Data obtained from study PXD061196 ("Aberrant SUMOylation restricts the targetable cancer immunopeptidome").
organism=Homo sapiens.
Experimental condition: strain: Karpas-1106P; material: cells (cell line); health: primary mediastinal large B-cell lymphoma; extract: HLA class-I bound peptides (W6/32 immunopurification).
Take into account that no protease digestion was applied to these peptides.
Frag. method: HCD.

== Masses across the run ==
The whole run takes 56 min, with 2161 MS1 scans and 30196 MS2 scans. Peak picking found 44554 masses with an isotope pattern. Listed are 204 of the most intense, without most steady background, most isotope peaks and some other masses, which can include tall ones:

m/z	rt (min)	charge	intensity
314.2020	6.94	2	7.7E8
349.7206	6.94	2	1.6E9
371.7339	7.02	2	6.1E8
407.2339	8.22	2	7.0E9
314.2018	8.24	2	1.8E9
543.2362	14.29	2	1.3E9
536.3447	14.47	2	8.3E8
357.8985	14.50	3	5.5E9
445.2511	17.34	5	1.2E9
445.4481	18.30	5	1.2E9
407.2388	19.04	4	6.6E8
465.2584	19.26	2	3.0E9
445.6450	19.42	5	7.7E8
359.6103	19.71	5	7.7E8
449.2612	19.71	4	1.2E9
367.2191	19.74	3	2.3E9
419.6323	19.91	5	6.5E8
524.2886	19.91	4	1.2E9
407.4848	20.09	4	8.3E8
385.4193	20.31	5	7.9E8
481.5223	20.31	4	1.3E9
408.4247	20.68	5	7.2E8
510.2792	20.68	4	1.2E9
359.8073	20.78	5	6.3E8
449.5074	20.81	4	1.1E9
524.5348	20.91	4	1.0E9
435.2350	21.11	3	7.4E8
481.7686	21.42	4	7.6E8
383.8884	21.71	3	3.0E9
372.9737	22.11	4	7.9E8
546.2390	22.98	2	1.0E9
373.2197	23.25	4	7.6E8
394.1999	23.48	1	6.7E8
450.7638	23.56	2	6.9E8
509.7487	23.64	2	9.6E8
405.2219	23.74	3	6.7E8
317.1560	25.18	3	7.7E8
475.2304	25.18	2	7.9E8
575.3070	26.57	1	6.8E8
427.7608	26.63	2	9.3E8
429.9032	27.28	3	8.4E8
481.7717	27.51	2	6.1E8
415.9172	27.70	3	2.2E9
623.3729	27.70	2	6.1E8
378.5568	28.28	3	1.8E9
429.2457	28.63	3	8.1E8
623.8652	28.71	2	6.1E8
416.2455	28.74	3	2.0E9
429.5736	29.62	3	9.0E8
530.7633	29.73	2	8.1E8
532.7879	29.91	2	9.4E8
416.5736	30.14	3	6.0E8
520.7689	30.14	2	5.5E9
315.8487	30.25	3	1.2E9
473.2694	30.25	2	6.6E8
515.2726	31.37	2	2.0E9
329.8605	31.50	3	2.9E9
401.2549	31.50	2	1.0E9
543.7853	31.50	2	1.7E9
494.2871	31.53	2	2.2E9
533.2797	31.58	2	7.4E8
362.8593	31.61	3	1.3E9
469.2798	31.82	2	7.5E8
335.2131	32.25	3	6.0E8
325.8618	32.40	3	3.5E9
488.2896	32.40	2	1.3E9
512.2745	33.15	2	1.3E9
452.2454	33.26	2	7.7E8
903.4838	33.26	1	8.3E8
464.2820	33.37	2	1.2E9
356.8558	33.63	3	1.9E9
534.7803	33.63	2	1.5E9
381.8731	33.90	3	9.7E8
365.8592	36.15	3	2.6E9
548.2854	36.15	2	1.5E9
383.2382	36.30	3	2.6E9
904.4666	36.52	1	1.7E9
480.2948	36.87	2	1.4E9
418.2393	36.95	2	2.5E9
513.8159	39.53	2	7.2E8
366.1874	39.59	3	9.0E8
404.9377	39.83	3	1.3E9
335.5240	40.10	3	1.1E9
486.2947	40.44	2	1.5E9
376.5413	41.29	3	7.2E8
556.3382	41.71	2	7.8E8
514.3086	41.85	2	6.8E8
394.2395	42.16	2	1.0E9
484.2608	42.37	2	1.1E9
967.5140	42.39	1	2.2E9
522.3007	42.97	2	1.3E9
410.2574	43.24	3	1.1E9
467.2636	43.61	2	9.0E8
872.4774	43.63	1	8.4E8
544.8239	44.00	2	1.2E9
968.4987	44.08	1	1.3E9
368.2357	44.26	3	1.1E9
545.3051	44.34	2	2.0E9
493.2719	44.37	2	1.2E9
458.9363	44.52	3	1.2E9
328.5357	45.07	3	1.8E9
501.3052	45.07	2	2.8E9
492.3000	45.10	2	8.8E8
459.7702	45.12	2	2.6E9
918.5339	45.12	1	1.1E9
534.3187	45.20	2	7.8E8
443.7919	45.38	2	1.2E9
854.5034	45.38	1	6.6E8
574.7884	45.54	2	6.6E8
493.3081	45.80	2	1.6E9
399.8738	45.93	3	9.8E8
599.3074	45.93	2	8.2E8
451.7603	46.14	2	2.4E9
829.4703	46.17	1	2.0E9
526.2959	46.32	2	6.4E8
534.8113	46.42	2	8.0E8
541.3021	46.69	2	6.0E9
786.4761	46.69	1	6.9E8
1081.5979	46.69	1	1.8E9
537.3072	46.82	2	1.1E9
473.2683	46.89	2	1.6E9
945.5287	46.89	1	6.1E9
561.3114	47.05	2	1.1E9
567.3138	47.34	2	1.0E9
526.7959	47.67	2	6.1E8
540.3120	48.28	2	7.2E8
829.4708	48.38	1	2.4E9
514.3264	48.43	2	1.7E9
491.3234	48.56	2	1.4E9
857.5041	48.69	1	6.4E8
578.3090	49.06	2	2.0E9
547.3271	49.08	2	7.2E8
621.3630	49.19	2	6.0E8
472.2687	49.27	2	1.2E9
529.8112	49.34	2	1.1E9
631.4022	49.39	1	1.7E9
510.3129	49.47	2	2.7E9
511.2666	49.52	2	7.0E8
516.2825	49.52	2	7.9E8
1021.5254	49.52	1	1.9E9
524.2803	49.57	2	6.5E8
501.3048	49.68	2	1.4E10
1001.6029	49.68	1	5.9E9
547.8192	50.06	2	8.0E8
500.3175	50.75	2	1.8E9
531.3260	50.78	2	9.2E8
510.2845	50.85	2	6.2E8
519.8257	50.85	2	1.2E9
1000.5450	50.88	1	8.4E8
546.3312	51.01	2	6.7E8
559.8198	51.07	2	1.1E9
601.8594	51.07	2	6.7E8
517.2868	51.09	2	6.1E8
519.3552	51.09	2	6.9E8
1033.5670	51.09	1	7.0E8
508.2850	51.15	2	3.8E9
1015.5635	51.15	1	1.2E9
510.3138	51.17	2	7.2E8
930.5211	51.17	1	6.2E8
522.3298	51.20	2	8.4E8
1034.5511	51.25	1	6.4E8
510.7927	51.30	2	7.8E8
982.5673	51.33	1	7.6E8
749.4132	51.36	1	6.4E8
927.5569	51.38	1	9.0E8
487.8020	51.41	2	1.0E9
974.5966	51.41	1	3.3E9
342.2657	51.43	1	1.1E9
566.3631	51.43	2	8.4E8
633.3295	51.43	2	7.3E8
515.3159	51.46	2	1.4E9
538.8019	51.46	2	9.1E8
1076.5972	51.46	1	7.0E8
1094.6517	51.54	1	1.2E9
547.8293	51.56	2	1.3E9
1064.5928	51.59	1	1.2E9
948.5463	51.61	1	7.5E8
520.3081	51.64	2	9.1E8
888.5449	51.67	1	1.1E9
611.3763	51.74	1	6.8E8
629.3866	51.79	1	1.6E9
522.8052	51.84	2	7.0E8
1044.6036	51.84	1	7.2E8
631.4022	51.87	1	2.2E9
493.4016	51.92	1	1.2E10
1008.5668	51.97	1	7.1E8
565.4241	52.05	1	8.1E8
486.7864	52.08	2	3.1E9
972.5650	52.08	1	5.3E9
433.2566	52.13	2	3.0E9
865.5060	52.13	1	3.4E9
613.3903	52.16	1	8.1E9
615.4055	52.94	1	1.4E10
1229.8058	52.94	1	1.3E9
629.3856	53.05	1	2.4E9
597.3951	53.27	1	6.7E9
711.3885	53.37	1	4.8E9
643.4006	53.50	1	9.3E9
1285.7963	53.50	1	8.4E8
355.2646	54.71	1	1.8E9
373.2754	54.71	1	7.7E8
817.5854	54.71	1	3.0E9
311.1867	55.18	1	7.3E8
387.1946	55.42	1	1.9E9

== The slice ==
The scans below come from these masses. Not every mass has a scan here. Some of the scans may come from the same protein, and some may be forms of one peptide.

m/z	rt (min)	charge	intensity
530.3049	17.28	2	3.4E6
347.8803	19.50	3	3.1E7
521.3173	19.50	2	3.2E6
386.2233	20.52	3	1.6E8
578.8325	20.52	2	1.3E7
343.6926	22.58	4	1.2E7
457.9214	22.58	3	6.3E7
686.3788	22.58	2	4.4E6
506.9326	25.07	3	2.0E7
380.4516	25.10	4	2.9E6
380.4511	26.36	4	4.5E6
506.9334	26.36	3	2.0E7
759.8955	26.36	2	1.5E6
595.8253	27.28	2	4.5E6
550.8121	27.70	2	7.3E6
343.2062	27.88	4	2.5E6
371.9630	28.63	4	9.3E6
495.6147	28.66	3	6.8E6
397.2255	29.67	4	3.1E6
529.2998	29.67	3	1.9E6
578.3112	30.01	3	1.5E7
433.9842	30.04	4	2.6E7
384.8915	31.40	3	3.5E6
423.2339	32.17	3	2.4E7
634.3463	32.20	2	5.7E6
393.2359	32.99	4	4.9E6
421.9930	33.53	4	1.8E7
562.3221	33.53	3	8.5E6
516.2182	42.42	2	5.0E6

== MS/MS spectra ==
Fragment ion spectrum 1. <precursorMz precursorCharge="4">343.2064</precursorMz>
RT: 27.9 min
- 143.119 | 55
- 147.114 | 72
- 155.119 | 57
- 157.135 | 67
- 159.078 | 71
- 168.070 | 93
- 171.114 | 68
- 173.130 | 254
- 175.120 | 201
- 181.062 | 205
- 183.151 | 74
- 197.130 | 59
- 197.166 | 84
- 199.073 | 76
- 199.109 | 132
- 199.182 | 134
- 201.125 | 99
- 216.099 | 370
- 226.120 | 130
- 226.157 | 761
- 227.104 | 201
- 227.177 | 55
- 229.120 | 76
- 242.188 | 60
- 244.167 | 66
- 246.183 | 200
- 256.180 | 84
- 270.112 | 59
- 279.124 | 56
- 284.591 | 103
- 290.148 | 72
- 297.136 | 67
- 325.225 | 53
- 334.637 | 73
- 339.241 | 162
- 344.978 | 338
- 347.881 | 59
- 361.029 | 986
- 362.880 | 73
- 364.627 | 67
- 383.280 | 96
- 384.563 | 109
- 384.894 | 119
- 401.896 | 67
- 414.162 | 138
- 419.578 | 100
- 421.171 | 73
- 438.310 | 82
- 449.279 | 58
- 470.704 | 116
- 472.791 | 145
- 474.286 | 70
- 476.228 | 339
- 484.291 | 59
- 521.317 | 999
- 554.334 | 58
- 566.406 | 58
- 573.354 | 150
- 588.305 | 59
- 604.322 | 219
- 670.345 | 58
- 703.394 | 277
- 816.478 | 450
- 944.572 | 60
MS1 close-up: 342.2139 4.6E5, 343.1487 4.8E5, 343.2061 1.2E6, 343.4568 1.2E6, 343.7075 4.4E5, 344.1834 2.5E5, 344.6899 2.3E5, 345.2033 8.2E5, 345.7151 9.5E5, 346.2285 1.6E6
Fragment matches: {"y8 2+": 521.317, "y6": 816.478, "y3": 476.228, "y5": 703.394, "a2": 173.130, "y4": 604.322, "y1": 175.120, "internal-PKI": 339.241, "y7 2+": 472.791, "y10 3+": 419.578, "b2": 201.125, "internal-PKIV": 438.310, "y2": 290.148, "y7": 944.572, "y8 3+": 347.881, "b5": 554.334, "internal-PKIVK": 566.406}
What it could be:
* LSQPKIVKWDR (99%)
Protein: Beta-2-microglobulin (B2M, P61769)

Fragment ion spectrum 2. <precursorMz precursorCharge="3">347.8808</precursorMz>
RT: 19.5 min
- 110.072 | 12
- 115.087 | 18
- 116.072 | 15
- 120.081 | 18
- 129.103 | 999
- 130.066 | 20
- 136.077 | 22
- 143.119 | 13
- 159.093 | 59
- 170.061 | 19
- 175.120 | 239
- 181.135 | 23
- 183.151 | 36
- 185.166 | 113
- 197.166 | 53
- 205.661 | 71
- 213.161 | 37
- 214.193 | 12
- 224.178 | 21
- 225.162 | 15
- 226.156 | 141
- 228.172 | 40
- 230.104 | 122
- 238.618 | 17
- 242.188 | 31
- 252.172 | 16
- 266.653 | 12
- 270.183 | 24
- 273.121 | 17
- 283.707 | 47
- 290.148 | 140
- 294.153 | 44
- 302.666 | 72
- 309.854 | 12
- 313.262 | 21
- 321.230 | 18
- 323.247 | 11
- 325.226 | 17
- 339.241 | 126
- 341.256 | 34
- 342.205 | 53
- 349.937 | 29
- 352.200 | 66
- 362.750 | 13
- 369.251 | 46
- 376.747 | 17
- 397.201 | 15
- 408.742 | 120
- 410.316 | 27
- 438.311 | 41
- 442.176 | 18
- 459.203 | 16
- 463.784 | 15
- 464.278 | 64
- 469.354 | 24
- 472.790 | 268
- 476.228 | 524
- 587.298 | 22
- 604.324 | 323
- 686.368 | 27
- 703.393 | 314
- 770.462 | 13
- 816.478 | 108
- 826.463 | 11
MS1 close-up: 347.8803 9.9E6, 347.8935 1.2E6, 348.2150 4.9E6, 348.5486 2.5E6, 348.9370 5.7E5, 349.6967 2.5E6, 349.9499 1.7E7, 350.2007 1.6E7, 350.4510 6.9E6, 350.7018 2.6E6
Compared with scan 1, this peptide measures about 328.18 Da lighter. Recurring here: that scan's y1, y2, y3, y4, y5, y6 and y7 2+. Moved by the same mass: scan 1's b5 to 226.156 (b2 here).
Fragment matches: {"y3": 476.228, "y4": 604.324, "y5": 703.393, "y7 2+": 472.790, "y1": 175.120, "b2": 226.156, "y2": 290.148, "b3": 339.241, "y3-NH3 2+": 230.104, "y6 2+": 408.742, "internal-IV-CO": 185.166, "y6": 816.478, "y4 2+": 302.666, "y5 2+": 352.200, "y7-NH3 2+": 464.278, "imm W": 159.093, "p-NH3 3+": 342.205, "b5 2+": 283.707, "y4-NH3 2+": 294.153, "b4": 438.311, "internal-VK": 228.172, "internal-IV": 213.161, "internal-KIV": 341.256, "internal-KI": 242.188, "a4": 410.316, "y5-NH3": 686.368, "internal-KIVK": 469.354, "y4-NH3": 587.298, "b3-H2O": 321.230, "y2-NH3": 273.121, "y3 2+": 238.618, "b6 2+": 376.747, "y3-NH3": 459.203, "y7-H2O 2+": 463.784, "internal-KI-CO": 214.193}
What it could be:
* PKIVKWDR (99%)
Protein: Beta-2-microglobulin (B2M, P61769)

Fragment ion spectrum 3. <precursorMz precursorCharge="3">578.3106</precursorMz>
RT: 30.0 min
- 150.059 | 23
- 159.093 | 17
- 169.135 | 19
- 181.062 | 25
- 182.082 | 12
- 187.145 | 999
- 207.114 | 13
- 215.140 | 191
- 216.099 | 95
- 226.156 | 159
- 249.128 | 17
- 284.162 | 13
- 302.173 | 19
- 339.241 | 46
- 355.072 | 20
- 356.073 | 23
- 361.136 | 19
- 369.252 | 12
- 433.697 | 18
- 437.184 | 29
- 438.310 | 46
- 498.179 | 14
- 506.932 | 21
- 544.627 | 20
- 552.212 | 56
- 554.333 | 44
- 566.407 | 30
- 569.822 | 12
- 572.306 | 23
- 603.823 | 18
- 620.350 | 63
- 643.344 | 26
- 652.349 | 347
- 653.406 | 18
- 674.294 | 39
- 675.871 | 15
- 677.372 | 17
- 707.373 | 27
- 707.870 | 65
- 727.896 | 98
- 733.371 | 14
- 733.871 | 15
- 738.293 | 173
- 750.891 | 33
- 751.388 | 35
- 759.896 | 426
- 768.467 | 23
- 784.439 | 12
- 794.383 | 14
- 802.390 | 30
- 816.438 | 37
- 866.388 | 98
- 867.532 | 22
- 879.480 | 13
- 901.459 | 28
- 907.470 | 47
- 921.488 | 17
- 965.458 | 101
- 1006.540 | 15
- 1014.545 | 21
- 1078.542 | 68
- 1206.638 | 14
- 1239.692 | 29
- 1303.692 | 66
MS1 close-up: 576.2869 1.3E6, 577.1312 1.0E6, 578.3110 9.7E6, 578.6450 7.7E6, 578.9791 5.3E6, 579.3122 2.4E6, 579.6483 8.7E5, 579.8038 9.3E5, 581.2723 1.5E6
Fragment matches: {"a2": 187.145, "y12 2+": 759.896, "y10 2+": 652.349, "b2": 215.140, "y5": 738.293, "internal-PK": 226.156, "y7": 965.458, "y12-CH4SO 2+": 727.896, "y6": 866.388, "internal-SQ": 216.099, "y8": 1078.542, "y10": 1303.692, "y11-NH3 2+": 707.870, "y10-CH4SO 2+": 620.350, "y4": 552.212, "internal-PKIV": 438.310, "internal-PKI": 339.241, "y5-CH4SO": 674.294, "y13 2+": 816.438, "y12-NH3 2+": 751.388, "y12-H2O 2+": 750.891, "y6-CH4SO": 802.390, "internal-PKIVK": 566.407, "y10-CH4SO": 1239.692, "y3": 437.184, "y7-CH4SO": 901.459, "y11-H2O 2+": 707.373, "y10-H2O 2+": 643.344, "b7": 768.467, "p-H2O 3+": 572.306, "b8": 867.532, "y12 3+": 506.932, "y8-CH4SO": 1014.545, "y13 3+": 544.627, "b3": 302.173, "y5-NH3 2+": 361.136, "y9 2+": 603.823, "y6 2+": 433.697, "imm W": 159.093, "y9": 1206.638, "b3-H2O": 284.162, "b13 2+": 784.439}
What it could be:
* TLSQPKIVKWDRDM[+15.9949] (99%)
Protein: Beta-2-microglobulin (B2M, P61769)

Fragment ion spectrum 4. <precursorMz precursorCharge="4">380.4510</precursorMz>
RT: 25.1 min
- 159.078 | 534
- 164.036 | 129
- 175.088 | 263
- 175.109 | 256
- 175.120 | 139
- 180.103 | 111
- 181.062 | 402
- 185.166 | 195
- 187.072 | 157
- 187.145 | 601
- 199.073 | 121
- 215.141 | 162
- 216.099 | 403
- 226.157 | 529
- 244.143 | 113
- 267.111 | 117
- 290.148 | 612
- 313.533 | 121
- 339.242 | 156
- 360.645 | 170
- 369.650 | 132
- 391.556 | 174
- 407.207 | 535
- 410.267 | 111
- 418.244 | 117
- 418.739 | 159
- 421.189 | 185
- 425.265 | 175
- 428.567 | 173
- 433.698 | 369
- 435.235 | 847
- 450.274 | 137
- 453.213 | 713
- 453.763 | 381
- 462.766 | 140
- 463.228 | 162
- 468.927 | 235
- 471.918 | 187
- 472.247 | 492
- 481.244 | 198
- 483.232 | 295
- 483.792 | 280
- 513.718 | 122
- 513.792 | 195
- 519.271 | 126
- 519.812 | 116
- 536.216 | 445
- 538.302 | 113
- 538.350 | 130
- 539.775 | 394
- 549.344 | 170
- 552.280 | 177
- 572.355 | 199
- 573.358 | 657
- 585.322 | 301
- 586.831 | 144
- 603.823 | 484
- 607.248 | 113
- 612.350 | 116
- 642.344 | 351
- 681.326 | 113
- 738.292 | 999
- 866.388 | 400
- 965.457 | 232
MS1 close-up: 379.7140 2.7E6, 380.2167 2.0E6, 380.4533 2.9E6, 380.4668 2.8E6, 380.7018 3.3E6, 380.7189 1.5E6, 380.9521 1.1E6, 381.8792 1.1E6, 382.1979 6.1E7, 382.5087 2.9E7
Against scan 3, this peptide measures about 214.14 Da lighter. Shared peaks include that scan's y5, y6, y6 2+, y7 and y9 2+.
Fragment matches: {"y5": 738.292, "y10 3+": 435.235, "y9 2+": 603.823, "y4": 536.216, "b2": 216.099, "y6": 866.388, "y8 2+": 539.775, "y6 2+": 433.698, "y7 2+": 483.232, "y7": 965.457, "y3": 421.189, "y5-H2O 2+": 360.645, "internal-PKI": 339.242, "y5 2+": 369.650, "b2-NH3": 199.073}
What it could be:
* SQPKIVKW[+15.9949]DRDM (98%)
Protein: Beta-2-microglobulin (B2M, P61769)

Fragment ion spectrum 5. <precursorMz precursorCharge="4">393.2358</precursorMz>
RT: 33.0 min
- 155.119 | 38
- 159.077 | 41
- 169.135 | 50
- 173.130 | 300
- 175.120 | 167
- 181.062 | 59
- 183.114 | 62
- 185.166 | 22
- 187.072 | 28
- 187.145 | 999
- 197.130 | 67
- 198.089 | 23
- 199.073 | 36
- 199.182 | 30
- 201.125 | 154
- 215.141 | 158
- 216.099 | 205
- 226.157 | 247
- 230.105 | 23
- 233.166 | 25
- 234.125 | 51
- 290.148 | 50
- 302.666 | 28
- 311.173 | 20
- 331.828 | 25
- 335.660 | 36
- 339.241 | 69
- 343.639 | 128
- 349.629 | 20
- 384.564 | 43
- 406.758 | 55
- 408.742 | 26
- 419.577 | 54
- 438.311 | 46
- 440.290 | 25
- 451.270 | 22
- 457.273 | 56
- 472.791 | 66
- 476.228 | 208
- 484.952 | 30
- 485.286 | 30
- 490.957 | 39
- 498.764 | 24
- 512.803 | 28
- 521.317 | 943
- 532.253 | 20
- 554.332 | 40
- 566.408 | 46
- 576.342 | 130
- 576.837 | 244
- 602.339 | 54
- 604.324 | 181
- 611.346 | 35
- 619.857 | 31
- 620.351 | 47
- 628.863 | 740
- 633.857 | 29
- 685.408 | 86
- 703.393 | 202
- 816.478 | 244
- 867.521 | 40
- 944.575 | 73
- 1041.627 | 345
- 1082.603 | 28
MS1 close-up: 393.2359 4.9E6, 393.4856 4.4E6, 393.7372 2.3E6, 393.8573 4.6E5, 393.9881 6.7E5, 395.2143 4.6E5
Against scan 1, this peptide measures about 200.12 Da heavier. Recurring here: that scan's y3, y4, y5, y6, y7, y7 2+, y8 2+ and y10 3+.
Fragment matches: {"internal-TL-CO": 187.145, "y8 2+": 521.317, "y10 2+": 628.863, "y8": 1041.627, "a2": 173.130, "internal-PK": 226.157, "y6": 816.478, "y9-NH3 2+": 576.837, "y3": 476.228, "internal-SQ": 216.099, "y5": 703.393, "y4": 604.324, "y1": 175.120, "internal-TL": 215.141, "b2": 201.125, "y9-H2O 2+": 576.342, "y11 2+": 685.408, "y7": 944.575, "internal-PKI": 339.241, "internal-TL-H2O": 197.130, "y7 2+": 472.791, "b2-H2O": 183.114, "y11 3+": 457.273, "y10 3+": 419.577, "y2": 290.148, "y10-NH3 2+": 620.351, "internal-PKIV": 438.311, "internal-PKIVK": 566.408, "y12 3+": 490.957, "y10-H2O 2+": 619.857, "y8-NH3 2+": 512.803, "y4 2+": 302.666, "y6 2+": 408.742, "y3-NH3 2+": 230.105, "internal-SQ-H2O": 198.089}
What it could be:
* VTLSQPKIVKWDR (99%)
Protein: Beta-2-microglobulin (B2M, P61769)

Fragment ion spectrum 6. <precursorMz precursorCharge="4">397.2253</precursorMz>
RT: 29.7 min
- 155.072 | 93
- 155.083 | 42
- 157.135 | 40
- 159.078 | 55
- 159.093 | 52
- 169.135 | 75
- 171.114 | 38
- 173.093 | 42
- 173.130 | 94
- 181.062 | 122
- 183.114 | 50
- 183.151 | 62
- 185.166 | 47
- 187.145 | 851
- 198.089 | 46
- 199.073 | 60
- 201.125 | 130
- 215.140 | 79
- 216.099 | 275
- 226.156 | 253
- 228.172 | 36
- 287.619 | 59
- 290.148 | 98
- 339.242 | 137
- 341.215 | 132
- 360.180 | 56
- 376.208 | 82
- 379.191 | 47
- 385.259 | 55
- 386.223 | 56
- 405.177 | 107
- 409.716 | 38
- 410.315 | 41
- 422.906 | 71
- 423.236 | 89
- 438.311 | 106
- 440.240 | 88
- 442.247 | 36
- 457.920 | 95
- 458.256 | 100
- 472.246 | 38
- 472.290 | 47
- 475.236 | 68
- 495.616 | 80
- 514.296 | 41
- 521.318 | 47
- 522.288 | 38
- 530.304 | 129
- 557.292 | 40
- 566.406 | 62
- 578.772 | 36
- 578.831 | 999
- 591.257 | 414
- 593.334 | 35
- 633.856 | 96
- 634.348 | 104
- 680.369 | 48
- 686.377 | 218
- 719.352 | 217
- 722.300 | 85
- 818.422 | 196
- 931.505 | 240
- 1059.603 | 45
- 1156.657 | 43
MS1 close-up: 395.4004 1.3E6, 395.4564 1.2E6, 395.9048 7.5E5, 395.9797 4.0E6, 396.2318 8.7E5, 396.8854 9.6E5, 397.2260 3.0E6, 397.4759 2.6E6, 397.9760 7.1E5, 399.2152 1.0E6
Against scan 3, this peptide measures about 147.04 Da lighter. The peaks in common include scan 3's b2. Shifted by that mass, divided by the ion's charge: that scan's y3 to 290.148 (y2 here), y4 to 405.177 (y3 here), y5 to 591.257 (y4 here), y6 to 719.352 (y5 here), y6 2+ to 360.180 (y5 2+ here).
Fragment matches: {"y9 2+": 578.831, "a2": 187.145, "y4": 591.257, "internal-SQ": 216.099, "internal-PK": 226.156, "y7": 931.505, "y11 2+": 686.377, "y5": 719.352, "y6": 818.422, "internal-PKI": 339.242, "internal-LS": 201.125, "y8 2+": 530.304, "y3": 405.177, "internal-PKIV": 438.311, "y10-NH3 2+": 634.348, "y11 3+ 13C": 458.256, "y2": 290.148, "y10-H2O 2+": 633.856, "y11 3+": 457.920, "internal-LS-CO": 173.130, "y12 3+": 495.616, "b2": 215.140, "internal-PKIVK": 566.406, "y4-NH3 2+": 287.619, "y9 3+": 386.223, "y5 2+": 360.180, "imm W": 159.093, "internal-LS-H2O": 183.114, "internal-SQ-H2O": 198.089, "y8": 1059.603, "y9": 1156.657, "y6 2+": 409.716, "internal-VK": 228.172}
What it could be:
* TLSQPKIVKWDRD (99%)
Protein: Beta-2-microglobulin (B2M, P61769)

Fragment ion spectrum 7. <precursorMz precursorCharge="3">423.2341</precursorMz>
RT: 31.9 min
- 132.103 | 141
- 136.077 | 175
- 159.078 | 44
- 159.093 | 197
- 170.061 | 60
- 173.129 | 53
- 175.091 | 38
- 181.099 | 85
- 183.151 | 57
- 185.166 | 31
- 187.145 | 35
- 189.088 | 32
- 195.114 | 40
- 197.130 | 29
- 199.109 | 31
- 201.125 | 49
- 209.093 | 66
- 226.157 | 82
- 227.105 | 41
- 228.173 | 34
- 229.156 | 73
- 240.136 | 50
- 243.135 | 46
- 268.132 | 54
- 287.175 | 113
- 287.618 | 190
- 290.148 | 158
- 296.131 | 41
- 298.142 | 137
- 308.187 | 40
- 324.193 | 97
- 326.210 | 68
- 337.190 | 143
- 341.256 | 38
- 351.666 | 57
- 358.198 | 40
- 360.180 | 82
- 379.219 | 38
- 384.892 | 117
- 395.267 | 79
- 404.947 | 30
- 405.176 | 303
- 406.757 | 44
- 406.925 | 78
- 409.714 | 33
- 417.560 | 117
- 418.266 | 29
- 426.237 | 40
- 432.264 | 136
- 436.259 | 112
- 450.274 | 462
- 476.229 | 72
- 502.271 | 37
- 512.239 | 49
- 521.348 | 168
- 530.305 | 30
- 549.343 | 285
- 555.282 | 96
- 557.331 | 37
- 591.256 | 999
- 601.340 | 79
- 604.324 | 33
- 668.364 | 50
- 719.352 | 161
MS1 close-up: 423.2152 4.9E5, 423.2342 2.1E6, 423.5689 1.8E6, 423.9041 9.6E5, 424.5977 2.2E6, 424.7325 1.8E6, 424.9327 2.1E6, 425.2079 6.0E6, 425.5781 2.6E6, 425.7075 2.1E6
Compared with scan 6, this peptide measures about 318.19 Da lighter. Shared peaks include that scan's y2, y3, y4, y5, y5 2+, y6 2+ and y8 2+.
Fragment matches: {"y4": 591.256, "b4": 450.274, "y3": 405.176, "b5": 549.343, "imm W": 159.093, "y4-NH3 2+": 287.618, "a5": 521.348, "y5": 719.352, "y2": 290.148, "b3": 337.190, "b7 2+": 432.264, "p-NH3 3+": 417.560, "a2": 181.099, "y5 2+": 360.180, "internal-PK": 226.157, "b2": 209.093, "y5-NH3 2+": 351.666, "y4 2+": 296.131, "internal-KIV": 341.256, "internal-VK": 228.173, "y6 2+": 409.714, "y8 2+": 530.305}
What it could be:
* [-17.0265]-QPKIVKWDRD (99%)
Protein: Beta-2-microglobulin (B2M, P61769)

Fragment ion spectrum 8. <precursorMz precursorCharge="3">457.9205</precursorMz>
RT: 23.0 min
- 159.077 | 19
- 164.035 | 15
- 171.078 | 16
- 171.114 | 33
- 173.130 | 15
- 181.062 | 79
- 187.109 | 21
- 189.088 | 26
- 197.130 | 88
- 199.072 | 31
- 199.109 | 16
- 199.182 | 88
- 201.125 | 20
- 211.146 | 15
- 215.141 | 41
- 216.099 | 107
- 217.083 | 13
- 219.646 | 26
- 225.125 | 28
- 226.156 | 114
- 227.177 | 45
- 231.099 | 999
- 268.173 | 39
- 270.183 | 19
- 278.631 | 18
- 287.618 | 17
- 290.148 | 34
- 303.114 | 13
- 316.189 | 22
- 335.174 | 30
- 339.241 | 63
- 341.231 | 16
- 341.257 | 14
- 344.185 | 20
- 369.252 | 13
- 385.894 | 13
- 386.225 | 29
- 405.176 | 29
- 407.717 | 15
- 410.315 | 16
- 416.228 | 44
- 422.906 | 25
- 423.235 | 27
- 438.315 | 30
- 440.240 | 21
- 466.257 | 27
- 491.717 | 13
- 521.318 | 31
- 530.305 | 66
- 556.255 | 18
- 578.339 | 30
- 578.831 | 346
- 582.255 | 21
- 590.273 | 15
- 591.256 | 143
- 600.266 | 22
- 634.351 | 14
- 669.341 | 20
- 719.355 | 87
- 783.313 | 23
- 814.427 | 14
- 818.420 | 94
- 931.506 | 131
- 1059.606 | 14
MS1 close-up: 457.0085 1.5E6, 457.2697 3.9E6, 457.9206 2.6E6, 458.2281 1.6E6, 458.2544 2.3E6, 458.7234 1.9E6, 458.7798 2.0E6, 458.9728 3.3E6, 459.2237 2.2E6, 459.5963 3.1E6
Compared with scan 6, this peptide measures about 214.13 Da lighter. Shared peaks include scan 6's y4, y5, y6, y7, y8, y8 2+, y9 2+ and y9 3+.
Fragment matches: {"y9 2+": 578.831, "y4": 591.256, "y7": 931.506, "b2": 216.099, "y6": 818.420, "y5": 719.355, "y8 2+": 530.305, "internal-PKI": 339.241, "y2": 290.148, "b2-NH3": 199.072, "y3": 405.176, "y9 3+": 386.225, "y7 2+": 466.257, "b4-H2O": 423.235, "y4-NH3 2+": 287.618, "y10-NH3 2+": 634.351, "y8": 1059.606, "internal-KIV": 341.257}
What it could be:
* SQPKIVKWDRD (99%)
Protein: Beta-2-microglobulin (B2M, P61769)

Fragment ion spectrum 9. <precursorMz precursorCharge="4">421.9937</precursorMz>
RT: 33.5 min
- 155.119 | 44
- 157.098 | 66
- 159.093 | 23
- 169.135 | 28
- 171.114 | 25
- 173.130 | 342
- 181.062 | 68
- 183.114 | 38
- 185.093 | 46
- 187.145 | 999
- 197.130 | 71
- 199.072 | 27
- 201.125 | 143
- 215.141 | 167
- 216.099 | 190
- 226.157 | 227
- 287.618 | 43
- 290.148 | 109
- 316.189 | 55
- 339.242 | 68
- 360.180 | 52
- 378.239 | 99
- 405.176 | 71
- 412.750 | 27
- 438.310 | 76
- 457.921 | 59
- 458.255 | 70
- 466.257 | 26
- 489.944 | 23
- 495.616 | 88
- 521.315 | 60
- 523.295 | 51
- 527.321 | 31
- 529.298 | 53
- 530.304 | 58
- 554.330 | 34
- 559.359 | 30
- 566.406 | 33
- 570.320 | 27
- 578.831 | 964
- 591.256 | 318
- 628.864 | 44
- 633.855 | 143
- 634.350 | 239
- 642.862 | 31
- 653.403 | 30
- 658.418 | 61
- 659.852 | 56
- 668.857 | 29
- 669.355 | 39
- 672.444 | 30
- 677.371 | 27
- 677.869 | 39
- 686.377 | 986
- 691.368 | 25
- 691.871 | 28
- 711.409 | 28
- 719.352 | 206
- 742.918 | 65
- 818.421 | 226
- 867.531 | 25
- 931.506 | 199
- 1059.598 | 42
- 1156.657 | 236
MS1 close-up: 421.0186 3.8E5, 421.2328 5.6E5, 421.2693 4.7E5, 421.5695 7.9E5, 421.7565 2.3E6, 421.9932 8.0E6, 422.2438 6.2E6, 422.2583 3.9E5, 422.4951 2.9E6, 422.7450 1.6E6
Against scan 6, the neutral mass is about 99.07 Da heavier. The peaks in common include that scan's y7, y8, y8 2+, y9, y9 2+, y11 2+, y11 3+ and y12 3+.
Fragment matches: {"internal-TL-CO": 187.145, "y11 2+": 686.377, "y9 2+": 578.831, "a2": 173.130, "y4": 591.256, "y10-NH3 2+": 634.350, "y9": 1156.657, "internal-PK": 226.157, "y6": 818.421, "y5": 719.352, "y7": 931.506, "internal-SQ": 216.099, "internal-TL": 215.141, "b2": 201.125, "y10-H2O 2+": 633.855, "y2": 290.148, "y12 3+": 495.616, "internal-PKIV": 438.310, "y3": 405.176, "internal-TL-H2O": 197.130, "y11 3+ 13C": 458.255, "internal-PKI": 339.242, "y12 2+": 742.918, "y11 3+": 457.921, "y8 2+": 530.304, "b5": 529.298, "y5 2+": 360.180, "y4-NH3 2+": 287.618, "y8": 1059.598, "y11-NH3 2+": 677.869, "b2-H2O": 183.114, "internal-PKIVK": 566.406, "y10 2+": 642.862, "y9-NH3 2+": 570.320, "y11-H2O 2+": 677.371, "y7 2+": 466.257, "b8": 867.531, "imm W": 159.093}
What it could be:
* VTLSQPKIVKWDRD (99%)
Protein: Beta-2-microglobulin (B2M, P61769)

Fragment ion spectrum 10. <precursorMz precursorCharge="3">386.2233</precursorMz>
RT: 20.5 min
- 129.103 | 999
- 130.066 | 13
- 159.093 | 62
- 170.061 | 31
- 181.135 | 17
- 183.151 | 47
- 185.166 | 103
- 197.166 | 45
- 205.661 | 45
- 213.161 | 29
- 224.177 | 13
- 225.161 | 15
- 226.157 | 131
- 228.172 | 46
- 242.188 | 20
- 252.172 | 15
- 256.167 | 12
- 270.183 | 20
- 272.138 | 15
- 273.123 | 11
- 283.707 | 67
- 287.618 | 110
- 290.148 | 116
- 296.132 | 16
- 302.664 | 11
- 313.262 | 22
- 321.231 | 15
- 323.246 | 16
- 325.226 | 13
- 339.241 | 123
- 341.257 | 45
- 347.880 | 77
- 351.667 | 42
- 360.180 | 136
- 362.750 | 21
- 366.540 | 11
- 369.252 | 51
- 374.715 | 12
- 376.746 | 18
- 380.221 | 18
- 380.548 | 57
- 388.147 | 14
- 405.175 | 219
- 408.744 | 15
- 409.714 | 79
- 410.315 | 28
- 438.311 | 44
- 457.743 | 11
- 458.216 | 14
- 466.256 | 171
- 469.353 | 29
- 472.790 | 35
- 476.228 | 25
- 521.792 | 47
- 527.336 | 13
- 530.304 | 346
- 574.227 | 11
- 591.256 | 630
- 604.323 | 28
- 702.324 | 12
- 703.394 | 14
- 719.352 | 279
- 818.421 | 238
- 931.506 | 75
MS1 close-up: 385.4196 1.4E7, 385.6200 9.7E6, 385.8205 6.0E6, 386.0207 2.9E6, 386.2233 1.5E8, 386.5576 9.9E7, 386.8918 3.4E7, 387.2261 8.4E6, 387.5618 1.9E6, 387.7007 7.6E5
Against scan 2, this peptide measures about 115.03 Da heavier. Shared peaks include that scan's b2, b3, b4, b5 2+ and b6 2+. Shifted by that mass, divided by the ion's charge: that scan's y1 to 290.148 (y2 here), y2 to 405.175 (y3 here), y3 to 591.256 (y4 here), y3 2+ to 296.132 (y4 2+ here), y4 to 719.352 (y5 here).
Fragment matches: {"y4": 591.256, "y8 2+": 530.304, "y5": 719.352, "y6": 818.421, "y3": 405.175, "y7 2+": 466.256, "y5 2+": 360.180, "b2": 226.157, "b3": 339.241, "y2": 290.148, "y4-NH3 2+": 287.618, "internal-IV-CO": 185.166, "y6 2+": 409.714, "y7": 931.506, "b5 2+": 283.707, "imm W": 159.093, "p-NH3 3+": 380.548, "y8-NH3 2+": 521.792, "internal-VK": 228.172, "internal-KIV": 341.257, "b4": 438.311, "y5-NH3 2+": 351.667, "internal-KIVK": 469.353, "internal-IV": 213.161, "a4": 410.315, "internal-KI": 242.188, "p-H2O 3+": 380.221, "b6 2+": 376.746, "y4 2+": 296.132, "y2-H2O": 272.138, "b3-H2O": 321.231, "y3-NH3": 388.147, "internal-WDR": 458.216, "internal-IVKW": 527.336, "y5-NH3": 702.324, "y7-NH3 2+": 457.743, "y2-NH3": 273.123, "y4-NH3": 574.227}
What it could be:
* PKIVKWDRD (99%)
Protein: Beta-2-microglobulin (B2M, P61769)

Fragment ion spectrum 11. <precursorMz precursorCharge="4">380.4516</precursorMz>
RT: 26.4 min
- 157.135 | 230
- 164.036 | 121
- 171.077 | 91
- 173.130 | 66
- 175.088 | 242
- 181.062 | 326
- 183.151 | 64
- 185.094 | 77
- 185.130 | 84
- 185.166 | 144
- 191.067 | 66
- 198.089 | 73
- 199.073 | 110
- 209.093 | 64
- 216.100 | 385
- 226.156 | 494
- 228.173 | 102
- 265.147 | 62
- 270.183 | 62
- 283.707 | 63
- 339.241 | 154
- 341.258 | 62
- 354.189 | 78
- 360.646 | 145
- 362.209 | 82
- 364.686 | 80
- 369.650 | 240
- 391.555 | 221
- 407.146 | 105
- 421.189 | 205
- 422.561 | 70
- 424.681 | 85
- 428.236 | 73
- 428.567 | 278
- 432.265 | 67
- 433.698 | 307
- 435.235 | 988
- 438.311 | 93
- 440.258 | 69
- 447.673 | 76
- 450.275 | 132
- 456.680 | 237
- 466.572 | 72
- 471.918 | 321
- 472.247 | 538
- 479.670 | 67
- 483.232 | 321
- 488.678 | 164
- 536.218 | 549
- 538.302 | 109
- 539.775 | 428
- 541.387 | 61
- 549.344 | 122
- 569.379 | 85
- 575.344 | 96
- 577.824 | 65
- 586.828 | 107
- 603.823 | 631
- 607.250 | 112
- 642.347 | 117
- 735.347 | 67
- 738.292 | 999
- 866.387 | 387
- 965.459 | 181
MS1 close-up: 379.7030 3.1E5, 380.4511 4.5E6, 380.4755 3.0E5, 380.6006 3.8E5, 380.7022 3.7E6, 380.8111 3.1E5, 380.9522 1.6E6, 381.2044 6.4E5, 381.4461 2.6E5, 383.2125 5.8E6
The same precursor as scan 4. Recurring here: scan 4's y5 2+, y6, y6 2+, y7, y7 2+, y8 2+, y9 2+ and y10 3+.
Fragment matches: {"y5": 738.292, "y10 3+": 435.235, "y9 2+": 603.823, "y4": 536.218, "internal-PK": 226.156, "y8 2+": 539.775, "y6": 866.387, "b2": 216.100, "y7 2+": 483.232, "y6 2+": 433.698, "y5 2+": 369.650, "y3": 421.189, "y7": 965.459, "internal-PKI": 339.241, "y5-H2O 2+": 360.646, "b2-NH3": 199.073, "internal-VK": 228.173, "internal-PKIV": 438.311, "b2-H2O": 198.089, "internal-KIV": 341.258}
What it could be:
* SQPKIVKW[+15.9949]DRDM (99%)
Protein: Beta-2-microglobulin (B2M, P61769)

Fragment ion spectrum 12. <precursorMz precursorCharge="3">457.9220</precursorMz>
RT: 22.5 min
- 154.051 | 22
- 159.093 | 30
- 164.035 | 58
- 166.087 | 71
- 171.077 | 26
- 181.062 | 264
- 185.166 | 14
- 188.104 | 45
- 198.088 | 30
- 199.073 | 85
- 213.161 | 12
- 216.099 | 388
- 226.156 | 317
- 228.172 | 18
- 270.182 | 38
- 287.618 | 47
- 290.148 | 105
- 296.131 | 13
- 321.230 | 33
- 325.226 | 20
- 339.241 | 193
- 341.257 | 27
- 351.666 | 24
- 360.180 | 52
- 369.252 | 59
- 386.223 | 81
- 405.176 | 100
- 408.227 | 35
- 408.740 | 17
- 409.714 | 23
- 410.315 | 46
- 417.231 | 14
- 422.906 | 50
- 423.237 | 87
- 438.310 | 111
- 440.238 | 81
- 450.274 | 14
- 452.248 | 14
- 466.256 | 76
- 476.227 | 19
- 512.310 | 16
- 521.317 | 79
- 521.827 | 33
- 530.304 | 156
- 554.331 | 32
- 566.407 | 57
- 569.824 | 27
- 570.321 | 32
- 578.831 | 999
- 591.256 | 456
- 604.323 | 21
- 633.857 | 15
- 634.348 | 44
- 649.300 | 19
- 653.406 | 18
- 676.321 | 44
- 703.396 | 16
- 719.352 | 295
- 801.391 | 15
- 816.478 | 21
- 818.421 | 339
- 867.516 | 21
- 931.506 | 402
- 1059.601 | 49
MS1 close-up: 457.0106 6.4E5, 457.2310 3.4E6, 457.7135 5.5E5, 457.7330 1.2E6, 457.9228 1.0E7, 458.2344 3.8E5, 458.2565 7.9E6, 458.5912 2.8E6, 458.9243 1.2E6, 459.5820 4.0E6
Same precursor as scan 8. Shared peaks include that scan's y5, y6, y7, y7 2+, y8, y8 2+, y9 2+ and y9 3+.
Fragment matches: {"y9 2+": 578.831, "y4": 591.256, "y7": 931.506, "b2": 216.099, "y6": 818.421, "internal-PK": 226.156, "y5": 719.352, "internal-PKI": 339.241, "y8 2+": 530.304, "internal-PKIV": 438.310, "y2": 290.148, "y3": 405.176, "b4-H2O": 423.237, "b2-NH3": 199.073, "y9 3+": 386.223, "y7 2+": 466.256, "internal-PKIVK": 566.407, "y5 2+": 360.180, "y8": 1059.601, "y4-NH3 2+": 287.618, "a2": 188.104, "y10-NH3 2+": 634.348, "y9-NH3 2+": 570.321, "b5": 554.331, "b2-H2O": 198.088, "imm W": 159.093, "internal-KIV": 341.257, "y9-H2O 2+": 569.824, "y5-NH3 2+": 351.666, "y6 2+": 409.714, "b6": 653.406, "internal-VK": 228.172, "y10-H2O 2+": 633.857, "y6-NH3": 801.391, "internal-IV-CO": 185.166, "p-NH3 3+": 452.248, "y4 2+": 296.131, "internal-IV": 213.161}
What it could be:
* SQPKIVKWDRD (99%)
Protein: Beta-2-microglobulin (B2M, P61769)

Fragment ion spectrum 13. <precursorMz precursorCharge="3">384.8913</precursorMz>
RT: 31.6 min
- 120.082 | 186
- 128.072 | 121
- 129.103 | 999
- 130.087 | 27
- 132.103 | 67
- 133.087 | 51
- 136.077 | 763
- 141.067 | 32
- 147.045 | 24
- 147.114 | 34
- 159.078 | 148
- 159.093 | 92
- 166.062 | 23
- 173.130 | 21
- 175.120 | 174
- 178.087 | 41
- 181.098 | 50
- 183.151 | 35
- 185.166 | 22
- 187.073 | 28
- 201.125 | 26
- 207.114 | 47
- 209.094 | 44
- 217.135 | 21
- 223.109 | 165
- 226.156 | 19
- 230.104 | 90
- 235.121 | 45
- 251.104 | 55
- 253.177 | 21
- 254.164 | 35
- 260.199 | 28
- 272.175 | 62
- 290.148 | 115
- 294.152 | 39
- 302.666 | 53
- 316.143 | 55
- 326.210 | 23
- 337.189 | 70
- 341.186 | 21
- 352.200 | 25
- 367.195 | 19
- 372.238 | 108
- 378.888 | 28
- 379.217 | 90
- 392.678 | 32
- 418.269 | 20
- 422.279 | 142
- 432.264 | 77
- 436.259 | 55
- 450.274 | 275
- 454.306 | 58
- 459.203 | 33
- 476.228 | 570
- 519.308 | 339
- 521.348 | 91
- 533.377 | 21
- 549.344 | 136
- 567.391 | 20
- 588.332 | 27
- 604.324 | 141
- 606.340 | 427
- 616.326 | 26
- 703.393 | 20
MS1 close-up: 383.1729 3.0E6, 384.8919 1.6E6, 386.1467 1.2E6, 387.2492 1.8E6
Against scan 7, the neutral mass is about 115.03 Da lighter. The peaks in common include that scan's b2, b3, b4, b5 and b7 2+. Moved by the same mass, divided by the ion's charge: that scan's y2 to 175.120 (y1 here), y3 to 290.148 (y2 here), y4 to 476.228 (y3 here), y5 to 604.324 (y4 here), y5 2+ to 302.666 (y4 2+ here).
Fragment matches: {"y3": 476.228, "b4": 450.274, "y1": 175.120, "a4": 422.279, "y4": 604.324, "b5": 549.344, "y2": 290.148, "imm W": 159.093, "a5": 521.348, "y3-NH3 2+": 230.104, "p-NH3 3+": 379.217, "b7 2+": 432.264, "b3": 337.189, "y4 2+": 302.666, "a2": 181.098, "b2": 209.094, "y4-NH3 2+": 294.152, "y3-NH3": 459.203, "p-H2O 3+": 378.888, "y5 2+": 352.200, "y5": 703.393}
What it could be:
* [-17.0265]-QPKIVKWDR (99%)
Protein: Beta-2-microglobulin (B2M, P61769)

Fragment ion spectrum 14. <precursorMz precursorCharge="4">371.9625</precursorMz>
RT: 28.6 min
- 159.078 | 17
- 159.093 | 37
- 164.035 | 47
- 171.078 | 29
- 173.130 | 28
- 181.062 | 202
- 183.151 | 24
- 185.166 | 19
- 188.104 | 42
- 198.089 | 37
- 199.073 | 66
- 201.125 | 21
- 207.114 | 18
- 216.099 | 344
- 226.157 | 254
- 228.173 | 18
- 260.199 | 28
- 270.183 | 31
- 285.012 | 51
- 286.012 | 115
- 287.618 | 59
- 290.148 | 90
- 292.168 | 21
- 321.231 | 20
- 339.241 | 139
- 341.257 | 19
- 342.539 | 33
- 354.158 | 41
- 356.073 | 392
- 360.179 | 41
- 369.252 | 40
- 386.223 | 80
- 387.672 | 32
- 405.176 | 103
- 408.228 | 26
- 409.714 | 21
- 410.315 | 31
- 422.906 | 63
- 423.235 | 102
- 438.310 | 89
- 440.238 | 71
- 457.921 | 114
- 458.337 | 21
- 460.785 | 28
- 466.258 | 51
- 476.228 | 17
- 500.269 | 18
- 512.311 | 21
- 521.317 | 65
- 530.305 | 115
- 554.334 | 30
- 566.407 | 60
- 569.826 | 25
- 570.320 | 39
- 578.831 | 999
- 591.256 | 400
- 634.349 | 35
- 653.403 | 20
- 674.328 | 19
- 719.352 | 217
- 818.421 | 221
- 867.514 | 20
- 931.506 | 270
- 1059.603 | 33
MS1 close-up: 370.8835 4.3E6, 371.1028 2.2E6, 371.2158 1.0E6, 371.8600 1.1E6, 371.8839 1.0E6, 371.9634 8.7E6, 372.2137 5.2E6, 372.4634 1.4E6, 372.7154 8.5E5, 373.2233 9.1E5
Against scan 6, the neutral mass is about 101.05 Da lighter. The peaks in common include scan 6's y6, y6 2+, y7, y8, y8 2+, y9 2+, y9 3+ and y11 3+.
Fragment matches: {"y9 2+": 578.831, "y4": 591.256, "internal-SQ": 216.099, "y7": 931.506, "internal-PK": 226.157, "y6": 818.421, "y5": 719.352, "internal-PKI": 339.241, "y8 2+": 530.305, "y11 3+": 457.921, "y3": 405.176, "y2": 290.148, "internal-PKIV": 438.310, "y9 3+": 386.223, "internal-PKIVK": 566.407, "y4-NH3 2+": 287.618, "y7 2+": 466.258, "internal-SQ-CO": 188.104, "y5 2+": 360.179, "y9-NH3 2+": 570.320, "imm W": 159.093, "internal-SQ-H2O": 198.089, "y10-NH3 2+": 634.349, "y8": 1059.603, "b5": 554.334, "a2": 173.130, "b4-H2O": 408.228, "y9-H2O 2+": 569.826, "y6 2+": 409.714, "b2": 201.125, "internal-KIV": 341.257, "internal-VK": 228.173}
What it could be:
* LSQPKIVKWDRD (99%)
Protein: Beta-2-microglobulin (B2M, P61769)

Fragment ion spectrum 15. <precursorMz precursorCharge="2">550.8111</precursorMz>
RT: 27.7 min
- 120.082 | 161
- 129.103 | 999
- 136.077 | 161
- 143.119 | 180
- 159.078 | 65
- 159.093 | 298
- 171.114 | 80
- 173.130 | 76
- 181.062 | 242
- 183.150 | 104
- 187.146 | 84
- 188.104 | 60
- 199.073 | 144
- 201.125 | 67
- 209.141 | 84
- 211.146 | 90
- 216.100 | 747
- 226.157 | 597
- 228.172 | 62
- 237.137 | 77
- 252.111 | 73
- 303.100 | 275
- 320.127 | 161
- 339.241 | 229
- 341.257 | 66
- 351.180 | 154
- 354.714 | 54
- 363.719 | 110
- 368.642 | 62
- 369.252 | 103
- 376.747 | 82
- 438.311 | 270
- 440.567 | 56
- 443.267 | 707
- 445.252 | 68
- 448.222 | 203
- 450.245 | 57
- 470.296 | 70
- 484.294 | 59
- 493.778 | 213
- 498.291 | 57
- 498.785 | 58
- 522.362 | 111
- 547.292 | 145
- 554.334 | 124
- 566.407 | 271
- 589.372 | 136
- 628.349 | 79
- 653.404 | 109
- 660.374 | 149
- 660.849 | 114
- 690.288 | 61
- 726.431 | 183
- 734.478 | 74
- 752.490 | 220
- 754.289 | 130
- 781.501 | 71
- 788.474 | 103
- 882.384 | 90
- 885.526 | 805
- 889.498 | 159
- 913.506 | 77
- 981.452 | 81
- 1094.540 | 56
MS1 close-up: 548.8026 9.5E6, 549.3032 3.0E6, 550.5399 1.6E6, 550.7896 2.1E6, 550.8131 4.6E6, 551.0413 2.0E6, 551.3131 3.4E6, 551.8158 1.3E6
Against scan 8, the neutral mass is about 271.13 Da lighter. Recurring here: scan 8's b2. Shifted by that mass: scan 8's y4 to 320.127 (y2 here), y5 to 448.222 (y3 here), y6 to 547.292 (y4 here), y7 to 660.374 (y5 here), y8 to 788.474 (y6 here).
Fragment matches: {"y7": 885.526, "b2": 216.100, "y7 2+": 443.267, "imm W": 159.093, "internal-PKIVK": 566.407, "internal-PKIV": 438.311, "internal-PKI": 339.241, "internal-PKIVKW": 752.490, "y3": 448.222, "y2": 320.127, "y5": 660.374, "y4": 547.292, "b2-NH3": 199.073, "b5": 554.334, "b6": 653.404, "y6": 788.474, "b7": 781.501, "internal-KIV": 341.257, "a2": 188.104, "b8 2+": 484.294, "y8-NH3 2+": 498.785, "y8-H2O 2+": 498.291}
What it could be:
* SQPKIVKWD (99%)
Protein: Beta-2-microglobulin (B2M, P61769)

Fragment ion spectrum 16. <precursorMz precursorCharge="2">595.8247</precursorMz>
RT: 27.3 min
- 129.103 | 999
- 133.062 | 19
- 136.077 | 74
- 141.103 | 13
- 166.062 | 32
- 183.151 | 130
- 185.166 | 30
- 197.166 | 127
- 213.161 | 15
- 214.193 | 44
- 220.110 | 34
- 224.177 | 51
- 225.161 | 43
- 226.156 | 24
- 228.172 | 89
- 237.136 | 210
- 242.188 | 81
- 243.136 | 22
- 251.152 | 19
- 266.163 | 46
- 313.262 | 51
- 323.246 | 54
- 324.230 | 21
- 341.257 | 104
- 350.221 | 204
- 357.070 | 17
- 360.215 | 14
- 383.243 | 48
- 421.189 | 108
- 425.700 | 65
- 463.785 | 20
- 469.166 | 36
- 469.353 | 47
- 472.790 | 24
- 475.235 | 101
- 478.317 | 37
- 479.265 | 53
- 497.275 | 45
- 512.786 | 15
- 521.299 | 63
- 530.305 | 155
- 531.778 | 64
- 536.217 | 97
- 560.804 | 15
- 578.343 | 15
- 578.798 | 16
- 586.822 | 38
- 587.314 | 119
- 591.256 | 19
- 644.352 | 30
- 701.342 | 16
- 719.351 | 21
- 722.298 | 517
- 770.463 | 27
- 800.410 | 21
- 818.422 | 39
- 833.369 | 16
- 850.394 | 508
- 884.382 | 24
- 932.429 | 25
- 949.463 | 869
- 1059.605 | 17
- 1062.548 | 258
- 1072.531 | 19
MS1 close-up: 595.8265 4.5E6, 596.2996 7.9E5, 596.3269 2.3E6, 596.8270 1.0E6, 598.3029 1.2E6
Fragment matches: {"y7": 949.463, "y5": 722.298, "y6": 850.394, "y8": 1062.548, "p-NH3 2+": 587.314, "y3": 421.189, "b3": 341.257, "y7 2+": 475.235, "y4": 536.217, "internal-VK": 228.172, "b2": 242.188, "y6 2+": 425.700, "y8 2+": 531.778, "b8 2+": 521.299, "b3-H2O": 323.246, "a3": 313.262, "b2-H2O": 224.177, "b4": 469.353, "a2": 214.193, "b2-NH3": 225.161, "p-H2O 2+": 586.822, "internal-IV-CO": 185.166, "b6": 770.463, "y7-NH3": 932.429, "b3-NH3": 324.230, "b7 2+": 463.785, "y6-NH3": 833.369, "internal-IV": 213.161, "b8-NH3 2+": 512.786}
What it could be:
* KIVKWDRDM (99%)
Protein: Beta-2-microglobulin (B2M, P61769)

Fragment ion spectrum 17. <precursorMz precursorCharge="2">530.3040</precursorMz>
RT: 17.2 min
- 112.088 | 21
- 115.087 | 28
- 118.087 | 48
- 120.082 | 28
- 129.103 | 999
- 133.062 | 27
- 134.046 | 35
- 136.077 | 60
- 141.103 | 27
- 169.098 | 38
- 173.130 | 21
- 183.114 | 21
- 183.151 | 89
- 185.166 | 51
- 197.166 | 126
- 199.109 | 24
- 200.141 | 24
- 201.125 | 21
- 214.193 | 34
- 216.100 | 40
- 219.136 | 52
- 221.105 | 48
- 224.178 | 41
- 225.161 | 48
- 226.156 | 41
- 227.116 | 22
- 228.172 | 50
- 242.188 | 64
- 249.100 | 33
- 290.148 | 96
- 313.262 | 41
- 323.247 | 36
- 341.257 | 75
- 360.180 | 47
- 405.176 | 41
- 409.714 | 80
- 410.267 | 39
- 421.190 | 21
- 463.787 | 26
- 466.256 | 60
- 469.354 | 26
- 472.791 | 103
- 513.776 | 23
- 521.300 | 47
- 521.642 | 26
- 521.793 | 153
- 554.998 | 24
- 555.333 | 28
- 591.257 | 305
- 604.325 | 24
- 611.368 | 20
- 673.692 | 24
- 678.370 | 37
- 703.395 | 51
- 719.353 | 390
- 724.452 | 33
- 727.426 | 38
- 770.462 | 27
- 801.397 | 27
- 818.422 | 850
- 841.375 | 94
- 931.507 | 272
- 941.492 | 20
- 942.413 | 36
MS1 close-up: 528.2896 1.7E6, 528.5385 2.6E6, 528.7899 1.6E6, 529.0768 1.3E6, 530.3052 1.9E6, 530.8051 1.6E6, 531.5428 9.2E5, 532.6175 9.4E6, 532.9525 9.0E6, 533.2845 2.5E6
Against scan 10, this peptide measures about 97.05 Da lighter. The peaks in common include scan 10's y3, y4, y5, y5 2+, y6, y6 2+, y7 and y7 2+. Shifted by that mass: scan 10's b3 to 242.188 (b2 here), b4 to 341.257 (b3 here).
Fragment matches: {"y6": 818.422, "y5": 719.353, "y4": 591.257, "y7": 931.507, "p-NH3 2+": 521.793, "y2": 290.148, "y6 2+": 409.714, "b3": 341.257, "b2": 242.188, "y7 2+": 466.256, "internal-VK": 228.172, "b2-NH3": 225.161, "y5 2+": 360.180, "p-H2O 2+": 521.300, "b2-H2O": 224.178, "a3": 313.262, "y3": 405.176, "b3-H2O": 323.247, "y1": 134.046, "a2": 214.193, "b6": 770.462, "y6-NH3": 801.397, "b4": 469.354, "b7 2+": 463.787, "imm R-NH3": 112.088}
What it could be:
* KIVKWDRD (99%)
Protein: Beta-2-microglobulin (B2M, P61769)

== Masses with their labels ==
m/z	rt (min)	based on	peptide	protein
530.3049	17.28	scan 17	KIVKWDRD	B2M
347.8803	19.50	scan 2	PKIVKWDR	B2M
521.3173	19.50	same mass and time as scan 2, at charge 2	PKIVKWDR	B2M
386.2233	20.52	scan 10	PKIVKWDRD	B2M
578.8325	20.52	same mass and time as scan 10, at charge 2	PKIVKWDRD	B2M
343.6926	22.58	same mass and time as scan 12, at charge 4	SQPKIVKWDRD	B2M
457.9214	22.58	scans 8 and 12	SQPKIVKWDRD	B2M
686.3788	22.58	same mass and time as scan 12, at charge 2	SQPKIVKWDRD	B2M
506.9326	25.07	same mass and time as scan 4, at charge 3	SQPKIVKW[+15.9949]DRDM	B2M
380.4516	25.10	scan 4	SQPKIVKW[+15.9949]DRDM	B2M
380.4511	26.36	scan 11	SQPKIVKW[+15.9949]DRDM	B2M
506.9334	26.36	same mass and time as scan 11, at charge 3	SQPKIVKW[+15.9949]DRDM	B2M
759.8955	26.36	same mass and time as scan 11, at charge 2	SQPKIVKW[+15.9949]DRDM	B2M
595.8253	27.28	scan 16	KIVKWDRDM	B2M
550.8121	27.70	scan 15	SQPKIVKWD	B2M
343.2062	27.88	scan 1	LSQPKIVKWDR	B2M
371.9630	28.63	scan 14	LSQPKIVKWDRD	B2M
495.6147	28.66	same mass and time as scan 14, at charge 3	LSQPKIVKWDRD	B2M
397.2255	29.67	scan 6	TLSQPKIVKWDRD	B2M
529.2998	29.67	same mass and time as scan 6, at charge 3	TLSQPKIVKWDRD	B2M
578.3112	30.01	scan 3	TLSQPKIVKWDRDM[+15.9949]	B2M
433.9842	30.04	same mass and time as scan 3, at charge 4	TLSQPKIVKWDRDM[+15.9949]	B2M
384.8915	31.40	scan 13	[-17.0265]-QPKIVKWDR	B2M
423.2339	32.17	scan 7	[-17.0265]-QPKIVKWDRD	B2M
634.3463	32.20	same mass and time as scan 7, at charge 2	[-17.0265]-QPKIVKWDRD	B2M
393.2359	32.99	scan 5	VTLSQPKIVKWDR	B2M
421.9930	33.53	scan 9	VTLSQPKIVKWDRD	B2M
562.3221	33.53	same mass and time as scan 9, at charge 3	VTLSQPKIVKWDRD	B2M
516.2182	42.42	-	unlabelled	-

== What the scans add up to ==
- Scans 1, 2, 3, 4, 5, 6, 7, 8, 9, 10, 11, 12, 13, 14, 15, 16 and 17: 15 peptides of Beta-2-microglobulin (B2M, P61769). These scans cover residues 105-119 of its 119 residues.